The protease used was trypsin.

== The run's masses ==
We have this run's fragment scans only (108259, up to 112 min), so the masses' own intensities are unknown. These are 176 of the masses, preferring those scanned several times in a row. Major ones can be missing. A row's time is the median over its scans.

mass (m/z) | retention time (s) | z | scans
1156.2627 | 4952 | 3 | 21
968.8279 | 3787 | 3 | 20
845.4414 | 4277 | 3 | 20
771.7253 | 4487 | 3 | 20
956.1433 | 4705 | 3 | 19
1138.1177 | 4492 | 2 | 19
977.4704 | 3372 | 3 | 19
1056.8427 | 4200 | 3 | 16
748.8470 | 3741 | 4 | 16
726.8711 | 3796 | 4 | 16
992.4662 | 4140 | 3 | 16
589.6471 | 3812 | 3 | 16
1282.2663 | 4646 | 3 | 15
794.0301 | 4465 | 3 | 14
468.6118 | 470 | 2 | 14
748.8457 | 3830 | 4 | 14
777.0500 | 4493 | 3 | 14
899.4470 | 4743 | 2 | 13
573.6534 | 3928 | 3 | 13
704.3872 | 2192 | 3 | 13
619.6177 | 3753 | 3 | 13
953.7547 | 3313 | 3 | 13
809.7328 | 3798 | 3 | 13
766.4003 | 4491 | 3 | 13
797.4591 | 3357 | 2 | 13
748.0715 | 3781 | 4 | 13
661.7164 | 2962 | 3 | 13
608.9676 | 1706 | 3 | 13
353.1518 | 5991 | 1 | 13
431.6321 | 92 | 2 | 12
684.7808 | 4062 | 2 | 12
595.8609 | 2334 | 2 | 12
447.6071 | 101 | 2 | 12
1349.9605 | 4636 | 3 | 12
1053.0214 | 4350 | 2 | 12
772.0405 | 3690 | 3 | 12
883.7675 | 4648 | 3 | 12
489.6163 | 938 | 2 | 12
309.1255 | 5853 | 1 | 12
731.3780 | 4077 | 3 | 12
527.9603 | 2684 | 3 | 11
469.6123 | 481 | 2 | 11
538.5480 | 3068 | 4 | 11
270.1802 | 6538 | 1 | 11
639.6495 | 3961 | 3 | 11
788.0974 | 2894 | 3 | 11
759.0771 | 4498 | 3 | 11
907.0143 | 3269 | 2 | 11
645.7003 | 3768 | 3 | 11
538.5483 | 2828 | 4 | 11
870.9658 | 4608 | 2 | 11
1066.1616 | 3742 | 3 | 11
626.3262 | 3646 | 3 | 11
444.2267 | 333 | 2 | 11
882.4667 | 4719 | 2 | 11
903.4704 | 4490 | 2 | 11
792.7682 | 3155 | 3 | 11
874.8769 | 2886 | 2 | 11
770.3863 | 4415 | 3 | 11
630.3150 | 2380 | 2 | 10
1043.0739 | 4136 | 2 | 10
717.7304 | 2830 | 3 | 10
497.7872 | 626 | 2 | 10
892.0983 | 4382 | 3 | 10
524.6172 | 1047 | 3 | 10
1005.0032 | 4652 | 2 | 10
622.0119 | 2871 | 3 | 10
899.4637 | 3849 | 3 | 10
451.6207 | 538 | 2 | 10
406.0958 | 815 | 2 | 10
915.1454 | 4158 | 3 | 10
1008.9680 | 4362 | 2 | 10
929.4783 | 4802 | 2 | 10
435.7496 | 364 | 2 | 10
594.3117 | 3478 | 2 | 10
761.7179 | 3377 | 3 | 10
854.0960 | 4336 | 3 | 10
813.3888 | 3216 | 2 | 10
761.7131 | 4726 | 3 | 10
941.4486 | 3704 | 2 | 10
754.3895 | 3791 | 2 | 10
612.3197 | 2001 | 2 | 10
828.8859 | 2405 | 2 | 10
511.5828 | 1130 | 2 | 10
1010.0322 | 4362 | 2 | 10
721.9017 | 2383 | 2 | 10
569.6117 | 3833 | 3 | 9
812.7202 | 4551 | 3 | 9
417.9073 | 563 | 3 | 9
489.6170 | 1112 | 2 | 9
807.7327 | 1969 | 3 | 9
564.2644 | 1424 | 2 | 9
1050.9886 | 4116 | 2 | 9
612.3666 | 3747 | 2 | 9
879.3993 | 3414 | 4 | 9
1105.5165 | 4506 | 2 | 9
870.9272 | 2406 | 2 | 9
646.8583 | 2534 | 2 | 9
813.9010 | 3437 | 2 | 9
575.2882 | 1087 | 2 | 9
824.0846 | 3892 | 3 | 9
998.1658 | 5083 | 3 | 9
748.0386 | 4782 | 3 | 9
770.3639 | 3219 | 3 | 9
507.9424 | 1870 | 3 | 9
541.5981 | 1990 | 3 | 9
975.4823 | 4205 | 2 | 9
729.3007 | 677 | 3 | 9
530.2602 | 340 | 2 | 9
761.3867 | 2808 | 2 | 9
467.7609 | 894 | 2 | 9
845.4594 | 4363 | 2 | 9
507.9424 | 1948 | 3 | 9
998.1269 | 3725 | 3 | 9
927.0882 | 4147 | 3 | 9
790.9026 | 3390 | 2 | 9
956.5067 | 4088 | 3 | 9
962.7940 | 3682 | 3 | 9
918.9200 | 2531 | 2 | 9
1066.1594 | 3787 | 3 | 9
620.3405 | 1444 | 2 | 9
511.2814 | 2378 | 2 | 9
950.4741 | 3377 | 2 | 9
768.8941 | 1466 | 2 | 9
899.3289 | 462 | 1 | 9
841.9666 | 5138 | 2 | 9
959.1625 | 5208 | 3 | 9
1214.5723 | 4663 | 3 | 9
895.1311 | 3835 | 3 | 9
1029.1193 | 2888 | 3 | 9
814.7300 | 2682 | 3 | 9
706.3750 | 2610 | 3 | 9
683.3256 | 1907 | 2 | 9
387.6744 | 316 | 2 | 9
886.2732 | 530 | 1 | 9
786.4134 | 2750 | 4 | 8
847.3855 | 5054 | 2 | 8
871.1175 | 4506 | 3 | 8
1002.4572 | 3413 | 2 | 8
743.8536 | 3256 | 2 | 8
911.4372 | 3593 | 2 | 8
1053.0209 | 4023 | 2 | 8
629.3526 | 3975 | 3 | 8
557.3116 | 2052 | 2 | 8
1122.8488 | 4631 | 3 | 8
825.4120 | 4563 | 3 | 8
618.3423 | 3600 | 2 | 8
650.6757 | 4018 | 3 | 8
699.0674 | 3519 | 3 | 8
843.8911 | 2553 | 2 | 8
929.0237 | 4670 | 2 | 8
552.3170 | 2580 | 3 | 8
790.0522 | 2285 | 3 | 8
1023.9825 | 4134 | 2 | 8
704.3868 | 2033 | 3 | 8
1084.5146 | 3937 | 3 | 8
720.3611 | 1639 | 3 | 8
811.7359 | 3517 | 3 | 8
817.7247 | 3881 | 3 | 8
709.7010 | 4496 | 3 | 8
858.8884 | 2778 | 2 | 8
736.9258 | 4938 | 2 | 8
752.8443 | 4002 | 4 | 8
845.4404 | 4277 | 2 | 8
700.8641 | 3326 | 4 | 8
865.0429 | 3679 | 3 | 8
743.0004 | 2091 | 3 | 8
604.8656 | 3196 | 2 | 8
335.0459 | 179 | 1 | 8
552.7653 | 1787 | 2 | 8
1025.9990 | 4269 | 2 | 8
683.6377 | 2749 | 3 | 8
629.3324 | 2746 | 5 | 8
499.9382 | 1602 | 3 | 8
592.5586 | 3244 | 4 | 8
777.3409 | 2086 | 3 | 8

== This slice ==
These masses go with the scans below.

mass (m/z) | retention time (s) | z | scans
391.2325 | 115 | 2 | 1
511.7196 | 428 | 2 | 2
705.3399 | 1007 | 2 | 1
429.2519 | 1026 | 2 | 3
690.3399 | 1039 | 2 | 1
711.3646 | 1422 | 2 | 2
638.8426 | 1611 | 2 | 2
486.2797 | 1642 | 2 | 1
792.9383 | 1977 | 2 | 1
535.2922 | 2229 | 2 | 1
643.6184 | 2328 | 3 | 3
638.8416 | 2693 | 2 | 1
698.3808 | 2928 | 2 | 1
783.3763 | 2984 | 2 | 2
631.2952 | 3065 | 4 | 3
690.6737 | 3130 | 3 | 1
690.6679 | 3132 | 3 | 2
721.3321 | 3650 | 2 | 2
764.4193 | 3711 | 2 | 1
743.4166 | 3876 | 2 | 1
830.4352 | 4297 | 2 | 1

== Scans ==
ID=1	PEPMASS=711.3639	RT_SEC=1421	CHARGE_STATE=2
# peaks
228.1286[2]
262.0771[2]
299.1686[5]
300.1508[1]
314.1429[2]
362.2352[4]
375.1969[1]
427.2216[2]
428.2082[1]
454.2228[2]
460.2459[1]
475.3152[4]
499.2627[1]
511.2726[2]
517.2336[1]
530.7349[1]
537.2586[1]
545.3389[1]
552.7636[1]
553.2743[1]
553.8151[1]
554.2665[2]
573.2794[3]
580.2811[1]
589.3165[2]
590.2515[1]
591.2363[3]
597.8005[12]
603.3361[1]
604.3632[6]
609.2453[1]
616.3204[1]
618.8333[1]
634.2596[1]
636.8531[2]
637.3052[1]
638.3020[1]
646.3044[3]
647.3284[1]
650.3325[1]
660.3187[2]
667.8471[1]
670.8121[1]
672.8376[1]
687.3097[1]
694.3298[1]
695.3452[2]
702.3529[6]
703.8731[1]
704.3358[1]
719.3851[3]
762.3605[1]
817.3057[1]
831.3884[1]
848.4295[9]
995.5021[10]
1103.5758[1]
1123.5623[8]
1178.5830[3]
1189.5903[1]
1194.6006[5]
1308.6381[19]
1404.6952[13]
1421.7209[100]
Assignment: INAQFEDELKSK - 99%
Peaks accounted for:
362.2352  y3
475.3152  y4
604.3632  y5
719.3851  y6
848.4295  y7
995.5021  y8
1123.5623  y9
1194.6006  y10
597.8005  y10^2
1308.6381  y11
228.1286  b2
299.1686  b3
427.2216  b4
638.3020  b11^2
831.3884  y7-NH3
553.2743  y9-H2O^2
646.3044  y11-NH3^2
702.3529  precursor-H2O^2
1421.7209  precursor
314.1429  int. NAQ

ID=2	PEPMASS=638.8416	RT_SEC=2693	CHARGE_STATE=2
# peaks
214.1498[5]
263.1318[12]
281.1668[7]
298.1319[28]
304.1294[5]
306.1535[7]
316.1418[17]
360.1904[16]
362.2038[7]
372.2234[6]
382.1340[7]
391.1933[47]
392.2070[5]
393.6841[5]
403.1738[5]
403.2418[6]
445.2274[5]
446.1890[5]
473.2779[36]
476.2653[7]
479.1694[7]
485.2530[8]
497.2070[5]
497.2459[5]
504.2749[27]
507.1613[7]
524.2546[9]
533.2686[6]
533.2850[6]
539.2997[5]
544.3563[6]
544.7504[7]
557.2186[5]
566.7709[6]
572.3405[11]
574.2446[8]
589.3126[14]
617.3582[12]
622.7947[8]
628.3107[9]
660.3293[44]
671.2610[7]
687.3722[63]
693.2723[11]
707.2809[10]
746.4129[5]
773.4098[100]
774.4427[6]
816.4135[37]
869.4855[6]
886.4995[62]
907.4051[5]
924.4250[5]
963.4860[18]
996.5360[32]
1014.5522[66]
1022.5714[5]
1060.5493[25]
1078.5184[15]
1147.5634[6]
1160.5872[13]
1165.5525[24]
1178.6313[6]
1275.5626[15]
Assignment: VYQIIEEINR - 99%
Peaks accounted for:
660.3293  y5
773.4098  y6
886.4995  y7
1014.5522  y8
589.3126  y9^2
391.1933  b3
504.2749  b4
617.3582  b5
746.4129  b6
869.4855  y7-NH3
996.5360  y8-H2O
1160.5872  y9-NH3
Probably co-isolated: ISDFEDVIGQR (2+), giving y4 473.2779, y6 687.3722, b6 707.2809, y7 816.4135, y8 963.4860

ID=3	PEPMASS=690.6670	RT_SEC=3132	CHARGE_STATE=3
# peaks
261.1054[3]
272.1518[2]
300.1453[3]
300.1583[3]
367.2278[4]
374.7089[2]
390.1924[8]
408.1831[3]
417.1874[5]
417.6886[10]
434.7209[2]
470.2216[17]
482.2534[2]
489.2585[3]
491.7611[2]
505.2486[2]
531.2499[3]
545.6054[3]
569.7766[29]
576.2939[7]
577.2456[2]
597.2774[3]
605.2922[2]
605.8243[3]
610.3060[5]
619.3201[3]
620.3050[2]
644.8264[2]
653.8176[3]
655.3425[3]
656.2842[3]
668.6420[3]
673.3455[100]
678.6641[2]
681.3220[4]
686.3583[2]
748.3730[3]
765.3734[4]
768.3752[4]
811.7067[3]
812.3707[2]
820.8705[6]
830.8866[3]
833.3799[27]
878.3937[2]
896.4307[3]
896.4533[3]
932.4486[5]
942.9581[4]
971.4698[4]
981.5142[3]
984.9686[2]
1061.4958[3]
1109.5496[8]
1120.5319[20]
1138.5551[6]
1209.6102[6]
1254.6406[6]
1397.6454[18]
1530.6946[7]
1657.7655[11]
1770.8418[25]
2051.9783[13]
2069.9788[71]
Assignment: EGILQSHMLEVC[Carbamidomethyl]PSVADGK - 99%
Peaks accounted for:
390.1924  y4
489.2585  y5
576.2939  y6
673.3455  y7
833.3799  y8
417.1874  y8^2
932.4486  y9
1061.4958  y10
531.2499  y10^2
1657.7655  y15
1770.8418  y16
300.1583  b3
896.4307  b8
1138.5551  b10
569.7766  b10^2
619.3201  b11^2
1397.6454  b12
655.3425  y7-H2O
408.1831  y8-H2O^2
820.8705  y15-NH3^2
748.3730  b7-NH3
1120.5319  b10-H2O
610.3060  b11-H2O^2
470.2216  int. PSVAD

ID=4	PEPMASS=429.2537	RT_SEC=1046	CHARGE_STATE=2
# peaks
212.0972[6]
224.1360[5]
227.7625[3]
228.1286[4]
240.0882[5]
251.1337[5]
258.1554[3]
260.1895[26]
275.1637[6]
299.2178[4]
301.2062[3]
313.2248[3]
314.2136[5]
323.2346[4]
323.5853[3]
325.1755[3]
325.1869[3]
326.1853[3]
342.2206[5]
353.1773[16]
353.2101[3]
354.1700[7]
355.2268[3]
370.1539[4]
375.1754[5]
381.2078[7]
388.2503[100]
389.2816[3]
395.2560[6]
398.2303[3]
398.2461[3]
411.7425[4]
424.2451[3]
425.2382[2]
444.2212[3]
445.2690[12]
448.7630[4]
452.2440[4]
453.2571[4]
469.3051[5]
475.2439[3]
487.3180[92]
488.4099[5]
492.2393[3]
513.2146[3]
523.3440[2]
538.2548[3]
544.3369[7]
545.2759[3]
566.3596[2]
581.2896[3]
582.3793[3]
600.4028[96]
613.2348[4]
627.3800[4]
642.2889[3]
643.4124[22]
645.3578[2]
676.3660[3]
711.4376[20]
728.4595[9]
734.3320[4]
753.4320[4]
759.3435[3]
Assignment: EQLVGAIK - 60% / another sequence or form - 40%
Peaks accounted for:
388.2503  y4
487.3180  y5
600.4028  y6
728.4595  y7
313.2248  y3-H2O
314.2136  y3-NH3
711.4376  y7-NH3
353.1773  b3-H2O
354.1700  b3-NH3
452.2440  b4-H2O
581.2896  b6-NH3

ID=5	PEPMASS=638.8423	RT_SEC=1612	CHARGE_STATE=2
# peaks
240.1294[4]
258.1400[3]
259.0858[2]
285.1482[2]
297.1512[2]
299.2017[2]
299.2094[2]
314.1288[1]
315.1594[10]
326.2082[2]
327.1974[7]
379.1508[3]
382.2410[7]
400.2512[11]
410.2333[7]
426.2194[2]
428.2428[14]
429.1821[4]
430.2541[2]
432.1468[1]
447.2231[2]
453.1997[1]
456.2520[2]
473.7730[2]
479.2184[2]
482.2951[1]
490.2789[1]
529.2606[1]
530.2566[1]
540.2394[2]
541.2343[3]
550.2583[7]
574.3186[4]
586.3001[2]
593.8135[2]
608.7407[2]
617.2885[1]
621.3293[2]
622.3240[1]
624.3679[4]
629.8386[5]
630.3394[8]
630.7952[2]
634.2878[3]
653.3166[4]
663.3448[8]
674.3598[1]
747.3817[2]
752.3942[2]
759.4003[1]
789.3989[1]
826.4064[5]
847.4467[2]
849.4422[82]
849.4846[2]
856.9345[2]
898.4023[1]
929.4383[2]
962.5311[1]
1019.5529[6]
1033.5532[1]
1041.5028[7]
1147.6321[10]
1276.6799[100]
Assignment: EKGIPVISYDR - 99%
Peaks accounted for:
453.1997  y3
540.2394  y4
653.3166  y5
752.3942  y6
849.4422  y7
962.5311  y8
1019.5529  y9
1147.6321  y10
574.3186  y10^2
258.1400  b2
315.1594  b3
428.2428  b4
624.3679  b6
240.1294  b2-H2O
297.1512  b3-H2O
410.2333  b4-H2O
400.2512  a4
629.8386  precursor-H2O^2
630.3394  precursor-NH3^2
1276.6799  precursor

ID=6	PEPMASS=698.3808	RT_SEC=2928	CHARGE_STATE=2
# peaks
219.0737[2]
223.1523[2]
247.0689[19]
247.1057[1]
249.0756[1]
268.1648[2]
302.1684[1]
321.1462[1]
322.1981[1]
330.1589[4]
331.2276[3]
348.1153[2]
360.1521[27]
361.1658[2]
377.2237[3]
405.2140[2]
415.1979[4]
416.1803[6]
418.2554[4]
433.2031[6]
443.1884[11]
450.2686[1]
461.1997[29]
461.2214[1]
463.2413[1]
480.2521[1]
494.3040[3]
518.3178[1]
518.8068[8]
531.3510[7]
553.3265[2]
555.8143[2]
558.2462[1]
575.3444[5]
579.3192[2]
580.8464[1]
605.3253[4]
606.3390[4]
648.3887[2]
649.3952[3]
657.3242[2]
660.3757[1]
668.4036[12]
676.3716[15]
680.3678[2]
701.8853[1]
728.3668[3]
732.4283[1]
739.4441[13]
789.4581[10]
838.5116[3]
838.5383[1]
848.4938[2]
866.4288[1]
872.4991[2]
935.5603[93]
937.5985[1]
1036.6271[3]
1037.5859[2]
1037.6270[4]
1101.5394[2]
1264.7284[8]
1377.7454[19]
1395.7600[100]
Assignment: MDLTPVAHLSAIK - 99%
Peaks accounted for:
331.2276  y3
418.2554  y4
531.3510  y5
668.4036  y6
739.4441  y7
838.5116  y8
935.5603  y9
1036.6271  y10
518.8068  y10^2
575.3444  y11^2
1264.7284  y12
247.0689  b2
360.1521  b3
461.1997  b4
558.2462  b5
657.3242  b6
728.3668  b7
443.1884  b4-H2O
1395.7600  precursor
268.1648  int. PVA

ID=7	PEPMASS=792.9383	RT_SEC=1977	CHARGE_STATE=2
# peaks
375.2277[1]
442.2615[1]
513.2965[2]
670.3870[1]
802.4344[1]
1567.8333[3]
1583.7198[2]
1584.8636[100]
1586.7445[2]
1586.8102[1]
Assignment: unassigned

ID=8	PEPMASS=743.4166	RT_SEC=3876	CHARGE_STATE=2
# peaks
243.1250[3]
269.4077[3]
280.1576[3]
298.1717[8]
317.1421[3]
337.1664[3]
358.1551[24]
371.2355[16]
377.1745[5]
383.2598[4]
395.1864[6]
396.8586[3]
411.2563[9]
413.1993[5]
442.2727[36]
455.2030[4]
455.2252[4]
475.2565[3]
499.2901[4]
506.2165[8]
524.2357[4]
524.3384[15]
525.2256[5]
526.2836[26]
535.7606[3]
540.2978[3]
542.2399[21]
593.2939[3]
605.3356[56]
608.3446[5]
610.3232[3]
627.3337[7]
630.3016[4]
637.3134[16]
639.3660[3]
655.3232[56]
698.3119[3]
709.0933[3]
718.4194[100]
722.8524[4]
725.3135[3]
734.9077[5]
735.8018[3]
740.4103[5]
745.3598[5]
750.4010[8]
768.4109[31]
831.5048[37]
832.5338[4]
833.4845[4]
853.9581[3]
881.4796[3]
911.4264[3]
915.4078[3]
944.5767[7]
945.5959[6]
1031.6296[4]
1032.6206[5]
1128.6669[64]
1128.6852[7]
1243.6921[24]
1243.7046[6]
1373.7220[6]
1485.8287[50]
Assignment: LEDPSLIIYAPVR - 99%
Peaks accounted for:
371.2355  y3
442.2727  y4
605.3356  y5
718.4194  y6
831.5048  y7
944.5767  y8
1031.6296  y9
1128.6852  y10
1243.7046  y11
358.1551  b3
455.2030  b4
542.2399  b5
655.3232  b6
768.4109  b7
881.4796  b8
524.2357  b5-H2O
637.3134  b6-H2O
750.4010  b7-H2O
627.3337  a6
740.4103  a7
734.9077  precursor-NH3^2
1485.8287  precursor
298.1717  int. PSL
411.2563  int. PSLI
413.1993  int. DPSL
524.3384  int. PSLII

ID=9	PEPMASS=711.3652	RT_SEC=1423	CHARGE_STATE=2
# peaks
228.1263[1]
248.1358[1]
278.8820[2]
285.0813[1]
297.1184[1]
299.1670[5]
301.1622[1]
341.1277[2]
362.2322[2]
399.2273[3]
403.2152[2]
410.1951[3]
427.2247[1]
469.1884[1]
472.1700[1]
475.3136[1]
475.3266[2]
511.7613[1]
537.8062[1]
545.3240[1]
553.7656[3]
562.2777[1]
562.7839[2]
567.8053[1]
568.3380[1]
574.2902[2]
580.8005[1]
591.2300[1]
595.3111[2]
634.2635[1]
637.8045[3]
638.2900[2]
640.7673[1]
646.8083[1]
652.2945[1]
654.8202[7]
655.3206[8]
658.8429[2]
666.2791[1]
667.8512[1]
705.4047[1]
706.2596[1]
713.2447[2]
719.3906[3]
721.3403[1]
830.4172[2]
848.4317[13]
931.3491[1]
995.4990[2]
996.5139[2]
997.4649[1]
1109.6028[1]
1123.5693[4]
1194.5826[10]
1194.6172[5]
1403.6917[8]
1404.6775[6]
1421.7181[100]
Same precursor as scan 1 and at about the same time. Shared peaks include that scan's b4, y3, y4, y6, y7, y8, y9 and y10.
Assignment: INAQFEDELKSK - 99%
Peaks accounted for:
362.2322  y3
475.3266  y4
719.3906  y6
848.4317  y7
995.4990  y8
1123.5693  y9
562.2777  y9^2
1194.6172  y10
654.8202  y11^2
299.1670  b3
427.2247  b4
574.2902  b5
830.4172  y7-H2O
553.7656  y9-NH3^2
410.1951  b4-NH3
1421.7181  precursor
655.3206  y11^2 iso1

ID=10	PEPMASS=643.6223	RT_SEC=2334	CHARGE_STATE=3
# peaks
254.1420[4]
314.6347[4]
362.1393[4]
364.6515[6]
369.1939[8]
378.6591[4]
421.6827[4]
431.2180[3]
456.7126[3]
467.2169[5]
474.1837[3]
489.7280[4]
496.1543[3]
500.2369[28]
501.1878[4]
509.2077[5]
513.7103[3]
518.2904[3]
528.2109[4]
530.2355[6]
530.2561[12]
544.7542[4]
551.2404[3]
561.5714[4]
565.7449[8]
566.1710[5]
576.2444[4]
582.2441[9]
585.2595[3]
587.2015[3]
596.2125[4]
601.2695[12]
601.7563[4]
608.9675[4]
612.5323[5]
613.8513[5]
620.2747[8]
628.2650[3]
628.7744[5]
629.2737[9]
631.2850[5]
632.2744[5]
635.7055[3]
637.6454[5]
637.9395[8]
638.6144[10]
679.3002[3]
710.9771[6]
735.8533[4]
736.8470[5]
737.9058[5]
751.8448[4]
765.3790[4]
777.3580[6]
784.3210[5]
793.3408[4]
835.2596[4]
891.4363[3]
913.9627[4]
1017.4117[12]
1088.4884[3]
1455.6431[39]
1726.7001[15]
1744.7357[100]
Assignment: AIC[Carbamidomethyl]ESLHEFNPMMGHR - 90%
Peaks accounted for:
369.1939  y3
500.2369  y4
631.2850  y5
421.6827  y7^2
628.2650  y10^2
1455.6431  y12
1744.7357  y14
582.2441  y14^3
601.2695  b10^2
551.2404  y9-NH3^2
1726.7001  y14-H2O
637.9395  precursor-NH3^3
474.1837  int. NPMM

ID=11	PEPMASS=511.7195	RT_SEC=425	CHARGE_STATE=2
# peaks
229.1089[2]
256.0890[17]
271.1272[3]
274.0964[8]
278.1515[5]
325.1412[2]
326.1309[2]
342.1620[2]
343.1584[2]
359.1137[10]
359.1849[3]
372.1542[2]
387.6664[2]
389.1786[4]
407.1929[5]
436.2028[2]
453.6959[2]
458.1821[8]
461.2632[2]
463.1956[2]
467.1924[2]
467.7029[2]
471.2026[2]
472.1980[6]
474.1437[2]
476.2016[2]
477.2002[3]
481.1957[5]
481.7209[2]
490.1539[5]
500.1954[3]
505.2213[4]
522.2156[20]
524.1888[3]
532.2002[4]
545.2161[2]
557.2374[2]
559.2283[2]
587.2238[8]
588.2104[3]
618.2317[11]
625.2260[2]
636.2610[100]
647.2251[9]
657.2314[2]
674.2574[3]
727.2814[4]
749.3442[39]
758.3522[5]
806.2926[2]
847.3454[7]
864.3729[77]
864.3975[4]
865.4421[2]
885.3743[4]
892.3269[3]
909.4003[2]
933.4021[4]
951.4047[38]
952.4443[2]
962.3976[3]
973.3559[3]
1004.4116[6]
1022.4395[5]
Assignment: ASDINDEMK - 99%
Peaks accounted for:
278.1515  y2
407.1929  y3
522.2156  y4
636.2610  y5
749.3442  y6
864.3729  y7
951.4047  y8
476.2016  y8^2
389.1786  y3-H2O
847.3454  y7-NH3
933.4021  y8-H2O
256.0890  b3-H2O
727.2814  b7-H2O
1022.4395  precursor
343.1584  int. DIN
458.1821  int. DIND
472.1980  int. INDE
490.1539  int. NDEM

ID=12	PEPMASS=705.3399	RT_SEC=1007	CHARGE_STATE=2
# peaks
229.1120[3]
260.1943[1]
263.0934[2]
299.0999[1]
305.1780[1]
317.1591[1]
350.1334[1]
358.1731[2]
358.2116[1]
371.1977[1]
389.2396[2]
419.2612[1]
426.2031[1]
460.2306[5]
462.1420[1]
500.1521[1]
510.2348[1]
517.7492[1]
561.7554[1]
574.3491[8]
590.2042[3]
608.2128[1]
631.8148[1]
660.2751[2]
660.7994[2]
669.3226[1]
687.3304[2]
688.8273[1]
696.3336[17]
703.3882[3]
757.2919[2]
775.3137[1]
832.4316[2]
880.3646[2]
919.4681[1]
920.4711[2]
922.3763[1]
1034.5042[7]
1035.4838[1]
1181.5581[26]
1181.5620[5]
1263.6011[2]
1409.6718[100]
Assignment: EVFDSEEGKELK - 99%
Peaks accounted for:
260.1943  y2
389.2396  y3
574.3491  y5
703.3882  y6
832.4316  y7
919.4681  y8
460.2306  y8^2
1034.5042  y9
517.7492  y9^2
1181.5620  y10
229.1120  b2
1263.6011  y11-NH3
631.8148  y11-H2O^2
358.1731  b3-H2O
696.3336  precursor-H2O^2
1409.6718  precursor
350.1334  int. FDS

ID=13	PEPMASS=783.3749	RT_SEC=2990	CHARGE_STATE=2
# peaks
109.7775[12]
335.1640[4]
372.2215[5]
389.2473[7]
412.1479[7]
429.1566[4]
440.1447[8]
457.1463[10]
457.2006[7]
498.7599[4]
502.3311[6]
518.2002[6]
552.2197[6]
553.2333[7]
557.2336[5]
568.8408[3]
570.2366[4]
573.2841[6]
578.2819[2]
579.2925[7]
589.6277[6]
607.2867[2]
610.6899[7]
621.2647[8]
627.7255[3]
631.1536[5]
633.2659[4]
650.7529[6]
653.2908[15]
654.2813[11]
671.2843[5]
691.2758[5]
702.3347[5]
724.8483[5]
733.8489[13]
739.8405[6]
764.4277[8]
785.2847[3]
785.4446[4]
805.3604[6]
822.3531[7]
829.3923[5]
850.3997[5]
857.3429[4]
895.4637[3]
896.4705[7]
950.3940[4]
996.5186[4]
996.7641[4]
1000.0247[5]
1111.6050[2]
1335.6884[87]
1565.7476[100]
Assignment: DDPEITMFDLNKK - 99%
Peaks accounted for:
389.2473  y3
502.3311  y4
764.4277  y6
895.4637  y7
996.5186  y8
498.7599  y8^2
1335.6884  y11
570.2366  b5
671.2843  b6
372.2215  y3-NH3
1565.7476  precursor

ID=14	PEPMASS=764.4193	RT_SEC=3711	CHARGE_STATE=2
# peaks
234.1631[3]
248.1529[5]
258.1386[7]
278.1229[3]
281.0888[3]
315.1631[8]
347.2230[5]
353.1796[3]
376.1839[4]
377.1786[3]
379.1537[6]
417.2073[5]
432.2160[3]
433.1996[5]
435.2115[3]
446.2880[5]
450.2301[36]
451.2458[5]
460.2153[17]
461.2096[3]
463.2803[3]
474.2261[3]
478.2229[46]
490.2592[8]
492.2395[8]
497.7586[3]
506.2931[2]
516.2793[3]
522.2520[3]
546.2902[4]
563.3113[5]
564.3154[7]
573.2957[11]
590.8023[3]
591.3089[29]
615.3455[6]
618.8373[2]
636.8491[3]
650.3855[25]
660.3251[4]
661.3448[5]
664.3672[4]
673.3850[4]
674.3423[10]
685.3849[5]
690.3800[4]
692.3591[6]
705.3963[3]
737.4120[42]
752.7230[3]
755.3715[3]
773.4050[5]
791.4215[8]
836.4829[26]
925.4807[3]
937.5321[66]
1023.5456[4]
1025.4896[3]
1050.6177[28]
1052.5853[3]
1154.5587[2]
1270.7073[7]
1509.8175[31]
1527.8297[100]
Assignment: TGVGYITVSGFVVTK - 99%
Peaks accounted for:
347.2230  y3
446.2880  y4
650.3855  y6
737.4120  y7
836.4829  y8
937.5321  y9
1050.6177  y10
1270.7073  y12
685.3849  y13^2
258.1386  b3
315.1631  b4
478.2229  b5
591.3089  b6
692.3591  b7
791.4215  b8
705.3963  y14-NH3^2
460.2153  b5-H2O
573.2957  b6-H2O
674.3423  b7-H2O
773.4050  b8-H2O
450.2301  a5
563.3113  a6
1527.8297  precursor
377.1786  int. GVGY

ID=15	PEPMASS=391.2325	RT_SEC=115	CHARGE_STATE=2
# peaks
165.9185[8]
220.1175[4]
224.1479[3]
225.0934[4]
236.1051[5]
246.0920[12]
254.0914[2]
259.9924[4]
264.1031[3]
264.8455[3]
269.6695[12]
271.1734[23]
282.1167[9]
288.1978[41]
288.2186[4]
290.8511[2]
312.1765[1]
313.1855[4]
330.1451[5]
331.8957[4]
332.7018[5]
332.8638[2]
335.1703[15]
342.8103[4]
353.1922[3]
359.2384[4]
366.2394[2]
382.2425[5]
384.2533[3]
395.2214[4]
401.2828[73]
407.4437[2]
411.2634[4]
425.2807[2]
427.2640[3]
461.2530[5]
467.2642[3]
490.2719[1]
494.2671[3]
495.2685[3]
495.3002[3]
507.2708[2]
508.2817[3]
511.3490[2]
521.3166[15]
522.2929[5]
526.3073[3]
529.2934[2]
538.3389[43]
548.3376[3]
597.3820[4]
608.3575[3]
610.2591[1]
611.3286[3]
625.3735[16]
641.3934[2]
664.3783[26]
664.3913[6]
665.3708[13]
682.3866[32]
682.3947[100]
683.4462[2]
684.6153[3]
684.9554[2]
Assignment: VGSHIIR - 90%
Peaks accounted for:
288.1978  y2
401.2828  y3
538.3389  y4
269.6695  y4^2
625.3735  y5
313.1855  y5^2
682.3947  y6
494.2671  b5
271.1734  y2-NH3
384.2533  y3-NH3
521.3166  y4-NH3
608.3575  y5-NH3
664.3913  y6-H2O
665.3708  y6-NH3
332.7018  y6-H2O^2
282.1167  int. GSH

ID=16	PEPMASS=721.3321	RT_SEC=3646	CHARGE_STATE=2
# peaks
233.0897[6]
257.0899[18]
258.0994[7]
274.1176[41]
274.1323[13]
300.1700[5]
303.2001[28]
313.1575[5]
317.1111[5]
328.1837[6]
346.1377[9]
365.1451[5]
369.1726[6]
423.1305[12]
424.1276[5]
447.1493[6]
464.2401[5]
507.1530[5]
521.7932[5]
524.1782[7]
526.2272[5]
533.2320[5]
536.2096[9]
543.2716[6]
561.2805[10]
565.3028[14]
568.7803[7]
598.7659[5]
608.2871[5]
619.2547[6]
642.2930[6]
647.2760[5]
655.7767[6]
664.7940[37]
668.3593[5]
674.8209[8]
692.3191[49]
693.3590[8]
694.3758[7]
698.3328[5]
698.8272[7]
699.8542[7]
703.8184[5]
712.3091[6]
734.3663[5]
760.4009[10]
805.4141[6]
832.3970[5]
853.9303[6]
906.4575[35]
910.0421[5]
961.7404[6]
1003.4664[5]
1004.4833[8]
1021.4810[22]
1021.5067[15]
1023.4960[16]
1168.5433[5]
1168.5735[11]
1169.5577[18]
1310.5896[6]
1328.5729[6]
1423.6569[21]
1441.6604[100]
Assignment: LC[Carbamidomethyl]FDTLMEEGVK - 99%
Peaks accounted for:
303.2001  y3
561.2805  y5
692.3191  y6
805.4141  y7
906.4575  y8
1021.4810  y9
1168.5433  y10
1328.5729  y11
664.7940  y11^2
274.1176  b2
536.2096  b4
543.2716  y5-H2O
1003.4664  y9-H2O
1310.5896  y11-H2O
655.7767  y11-H2O^2
619.2547  b5-H2O
1441.6604  precursor
423.1305  int. C[Carbamidomethyl]FD
447.1493  int. MEEG
524.1782  int. C[Carbamidomethyl]FDT

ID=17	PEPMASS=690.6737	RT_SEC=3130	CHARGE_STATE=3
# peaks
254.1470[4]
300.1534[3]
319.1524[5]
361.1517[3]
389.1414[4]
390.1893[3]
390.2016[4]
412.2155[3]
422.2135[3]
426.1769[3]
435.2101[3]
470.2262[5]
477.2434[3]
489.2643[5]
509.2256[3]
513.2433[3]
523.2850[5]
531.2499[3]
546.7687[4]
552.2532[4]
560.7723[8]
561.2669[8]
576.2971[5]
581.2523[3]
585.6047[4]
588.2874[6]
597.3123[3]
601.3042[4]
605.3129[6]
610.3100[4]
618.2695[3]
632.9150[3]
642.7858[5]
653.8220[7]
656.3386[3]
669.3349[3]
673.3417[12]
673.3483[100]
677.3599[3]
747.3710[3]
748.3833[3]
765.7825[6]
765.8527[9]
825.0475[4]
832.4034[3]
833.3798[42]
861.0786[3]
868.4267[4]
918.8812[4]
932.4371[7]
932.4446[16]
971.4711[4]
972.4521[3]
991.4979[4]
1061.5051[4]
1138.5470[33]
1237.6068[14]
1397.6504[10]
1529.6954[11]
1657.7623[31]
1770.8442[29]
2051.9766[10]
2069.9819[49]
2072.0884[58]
The same precursor as scan 3 and at about the same time. Shared peaks include that scan's y6, y7, y8, y9, y10, y10^2, y15 and y16.
Assignment: EGILQSHMLEVC[Carbamidomethyl]PSVADGK - 90%
Peaks accounted for:
390.2016  y4
489.2643  y5
576.2971  y6
673.3483  y7
833.3798  y8
932.4446  y9
1061.5051  y10
531.2499  y10^2
1529.6954  y14
1657.7623  y15
1770.8442  y16
300.1534  b3
1138.5470  b10
1237.6068  b11
1397.6504  b12
523.2850  b5-H2O
610.3100  b6-H2O
747.3710  b7-H2O
991.4979  b9-H2O
560.7723  b10-H2O^2
561.2669  b10-NH3^2
832.4034  b15-NH3^2
2069.9819  precursor
470.2262  int. PSVAD

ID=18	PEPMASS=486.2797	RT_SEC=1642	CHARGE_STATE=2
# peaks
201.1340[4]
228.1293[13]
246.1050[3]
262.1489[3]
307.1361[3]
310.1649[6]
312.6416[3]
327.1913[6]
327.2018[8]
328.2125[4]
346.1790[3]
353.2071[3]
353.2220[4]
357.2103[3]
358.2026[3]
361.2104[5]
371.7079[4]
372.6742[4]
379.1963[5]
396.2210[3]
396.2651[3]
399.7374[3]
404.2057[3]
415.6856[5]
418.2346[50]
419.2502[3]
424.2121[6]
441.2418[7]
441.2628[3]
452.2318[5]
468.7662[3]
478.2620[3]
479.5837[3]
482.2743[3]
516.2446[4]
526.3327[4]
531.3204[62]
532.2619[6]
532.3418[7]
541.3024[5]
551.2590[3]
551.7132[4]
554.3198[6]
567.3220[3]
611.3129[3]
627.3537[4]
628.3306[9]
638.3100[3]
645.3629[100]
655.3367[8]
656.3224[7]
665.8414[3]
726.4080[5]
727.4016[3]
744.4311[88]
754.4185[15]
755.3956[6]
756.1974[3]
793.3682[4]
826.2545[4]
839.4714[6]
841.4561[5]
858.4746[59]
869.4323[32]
Assignment: INVNLGVSR - 99%
Peaks accounted for:
262.1489  y2
418.2346  y4
531.3204  y5
645.3629  y6
744.4311  y7
858.4746  y8
228.1293  b2
327.2018  b3
441.2418  b4
554.3198  b5
627.3537  y6-H2O
628.3306  y6-NH3
727.4016  y7-NH3
424.2121  b4-NH3
526.3327  a5
357.2103  int. LGVS

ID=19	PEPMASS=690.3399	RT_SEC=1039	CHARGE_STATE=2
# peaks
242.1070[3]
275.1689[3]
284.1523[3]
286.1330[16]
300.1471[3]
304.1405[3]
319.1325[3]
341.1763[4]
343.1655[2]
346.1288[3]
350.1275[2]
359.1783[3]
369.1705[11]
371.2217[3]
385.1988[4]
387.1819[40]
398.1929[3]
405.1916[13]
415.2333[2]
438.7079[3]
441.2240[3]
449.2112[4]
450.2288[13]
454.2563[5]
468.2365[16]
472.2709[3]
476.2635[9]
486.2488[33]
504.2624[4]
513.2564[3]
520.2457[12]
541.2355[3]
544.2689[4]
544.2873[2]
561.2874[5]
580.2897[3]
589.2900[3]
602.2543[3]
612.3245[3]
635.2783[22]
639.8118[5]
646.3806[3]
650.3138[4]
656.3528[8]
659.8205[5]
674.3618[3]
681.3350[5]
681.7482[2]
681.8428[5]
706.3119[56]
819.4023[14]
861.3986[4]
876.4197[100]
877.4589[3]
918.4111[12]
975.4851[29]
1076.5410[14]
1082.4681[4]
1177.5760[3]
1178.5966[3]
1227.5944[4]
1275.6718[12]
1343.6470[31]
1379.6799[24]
Assignment: TTTTVGLADGM[Carbamidomethyl]QK - 70% / another sequence or form - 30%
Peaks accounted for:
275.1689  y2
520.2457  y4
635.2783  y5
706.3119  y6
819.4023  y7
876.4197  y8
438.7079  y8^2
975.4851  y9
1076.5410  y10
1177.5760  y11
589.2900  y11^2
639.8118  y12^2
405.1916  b4
504.2624  b5
561.2874  b6
674.3618  b7
580.2897  y11-H2O^2
286.1330  b3-H2O
387.1819  b4-H2O
486.2488  b5-H2O
656.3528  b7-H2O
476.2635  a5
681.3350  precursor-H2O^2
681.8428  precursor-NH3^2

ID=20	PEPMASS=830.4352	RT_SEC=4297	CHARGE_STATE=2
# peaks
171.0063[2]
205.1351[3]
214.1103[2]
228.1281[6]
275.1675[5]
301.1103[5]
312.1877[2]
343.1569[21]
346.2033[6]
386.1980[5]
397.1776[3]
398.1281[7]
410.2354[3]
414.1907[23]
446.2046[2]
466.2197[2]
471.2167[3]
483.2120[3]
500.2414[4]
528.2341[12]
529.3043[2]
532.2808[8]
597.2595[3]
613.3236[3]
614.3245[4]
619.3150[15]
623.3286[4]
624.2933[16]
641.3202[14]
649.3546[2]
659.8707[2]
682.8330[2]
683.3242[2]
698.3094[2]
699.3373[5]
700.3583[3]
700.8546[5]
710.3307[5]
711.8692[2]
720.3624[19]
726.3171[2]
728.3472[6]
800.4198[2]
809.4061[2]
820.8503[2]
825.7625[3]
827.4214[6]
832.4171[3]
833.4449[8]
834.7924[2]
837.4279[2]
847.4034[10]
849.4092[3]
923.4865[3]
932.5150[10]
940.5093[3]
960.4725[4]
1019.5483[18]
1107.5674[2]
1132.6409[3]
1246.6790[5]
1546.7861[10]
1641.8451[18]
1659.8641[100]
Assignment: INDAGGLSVLTSWAAGK - 99%
Peaks accounted for:
275.1675  y3
346.2033  y4
532.2808  y5
619.3150  y6
720.3624  y7
833.4449  y8
932.5150  y9
1019.5483  y10
1132.6409  y11
1246.6790  y13
1546.7861  y16
228.1281  b2
343.1569  b3
414.1907  b4
471.2167  b5
528.2341  b6
641.3202  b7
728.3472  b8
827.4214  b9
940.5093  b10
397.1776  b4-NH3
624.2933  b7-NH3
710.3307  b8-H2O
809.4061  b9-H2O
923.4865  b10-NH3
386.1980  a4
500.2414  a6
613.3236  a7
700.3583  a8
1659.8641  precursor
301.1103  int. NDA

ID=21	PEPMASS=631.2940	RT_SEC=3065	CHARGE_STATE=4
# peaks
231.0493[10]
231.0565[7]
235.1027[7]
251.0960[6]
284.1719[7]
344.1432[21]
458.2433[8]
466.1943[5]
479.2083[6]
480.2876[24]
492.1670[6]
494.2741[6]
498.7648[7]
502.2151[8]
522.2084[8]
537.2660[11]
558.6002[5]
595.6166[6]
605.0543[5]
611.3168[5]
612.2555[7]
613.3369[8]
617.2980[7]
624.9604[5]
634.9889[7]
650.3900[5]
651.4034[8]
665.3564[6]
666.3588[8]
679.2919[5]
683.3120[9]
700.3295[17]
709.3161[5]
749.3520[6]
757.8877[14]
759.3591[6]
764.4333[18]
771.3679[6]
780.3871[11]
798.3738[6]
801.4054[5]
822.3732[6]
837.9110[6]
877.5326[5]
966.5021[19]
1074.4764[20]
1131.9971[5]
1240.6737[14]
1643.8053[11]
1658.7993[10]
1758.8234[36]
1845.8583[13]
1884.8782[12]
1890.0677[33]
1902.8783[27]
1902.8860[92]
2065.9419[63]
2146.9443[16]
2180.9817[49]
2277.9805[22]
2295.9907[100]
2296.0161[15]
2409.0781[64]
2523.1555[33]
Assignment: no confident match

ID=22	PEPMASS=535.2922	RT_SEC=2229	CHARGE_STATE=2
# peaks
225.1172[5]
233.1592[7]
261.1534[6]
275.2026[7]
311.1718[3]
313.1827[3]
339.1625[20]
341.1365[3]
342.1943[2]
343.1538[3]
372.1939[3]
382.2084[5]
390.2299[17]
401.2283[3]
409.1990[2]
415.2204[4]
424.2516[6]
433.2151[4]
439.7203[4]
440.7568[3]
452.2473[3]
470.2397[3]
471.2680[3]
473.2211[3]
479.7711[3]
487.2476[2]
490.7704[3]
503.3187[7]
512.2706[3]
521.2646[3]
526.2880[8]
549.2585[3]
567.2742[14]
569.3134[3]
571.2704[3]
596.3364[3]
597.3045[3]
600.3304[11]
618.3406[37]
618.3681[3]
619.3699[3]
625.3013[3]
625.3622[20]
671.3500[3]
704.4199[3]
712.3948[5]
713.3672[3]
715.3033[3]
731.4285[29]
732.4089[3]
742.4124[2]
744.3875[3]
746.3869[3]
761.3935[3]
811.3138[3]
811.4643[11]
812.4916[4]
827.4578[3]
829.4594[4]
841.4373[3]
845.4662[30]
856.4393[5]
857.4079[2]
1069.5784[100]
Assignment: [Gln->pyro-Glu]-QLNLDIDKK - 99%
Peaks accounted for:
275.2026  y2
390.2299  y3
503.3187  y4
618.3406  y5
731.4285  y6
845.4662  y7
479.7711  y8^2
225.1172  b2
339.1625  b3
452.2473  b4
567.2742  b5
600.3304  y5-H2O
827.4578  y7-H2O
471.2680  y8-NH3^2
549.2585  b5-H2O
311.1718  a3
424.2516  a4
526.2880  precursor-H2O^2
1069.5784  precursor

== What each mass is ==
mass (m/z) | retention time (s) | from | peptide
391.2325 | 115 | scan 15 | VGSHIIR
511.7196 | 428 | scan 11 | ASDINDEMK
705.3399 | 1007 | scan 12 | EVFDSEEGKELK
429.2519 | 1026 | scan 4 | EQLVGAIK (uncertain)
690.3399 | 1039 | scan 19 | TTTTVGLADGM[Carbamidomethyl]QK (uncertain)
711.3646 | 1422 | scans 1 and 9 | INAQFEDELKSK
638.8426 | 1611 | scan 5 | EKGIPVISYDR
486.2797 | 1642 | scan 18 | INVNLGVSR
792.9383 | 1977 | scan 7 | no label
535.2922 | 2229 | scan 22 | [Gln->pyro-Glu]-QLNLDIDKK
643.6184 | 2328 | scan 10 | AIC[Carbamidomethyl]ESLHEFNPMMGHR
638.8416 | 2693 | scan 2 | VYQIIEEINR
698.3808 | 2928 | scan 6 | MDLTPVAHLSAIK
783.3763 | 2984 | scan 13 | DDPEITMFDLNKK
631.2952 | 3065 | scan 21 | no label
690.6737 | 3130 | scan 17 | EGILQSHMLEVC[Carbamidomethyl]PSVADGK
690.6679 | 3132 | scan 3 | EGILQSHMLEVC[Carbamidomethyl]PSVADGK
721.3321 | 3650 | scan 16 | LC[Carbamidomethyl]FDTLMEEGVK
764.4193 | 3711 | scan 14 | TGVGYITVSGFVVTK
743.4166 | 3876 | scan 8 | LEDPSLIIYAPVR
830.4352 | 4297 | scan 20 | INDAGGLSVLTSWAAGK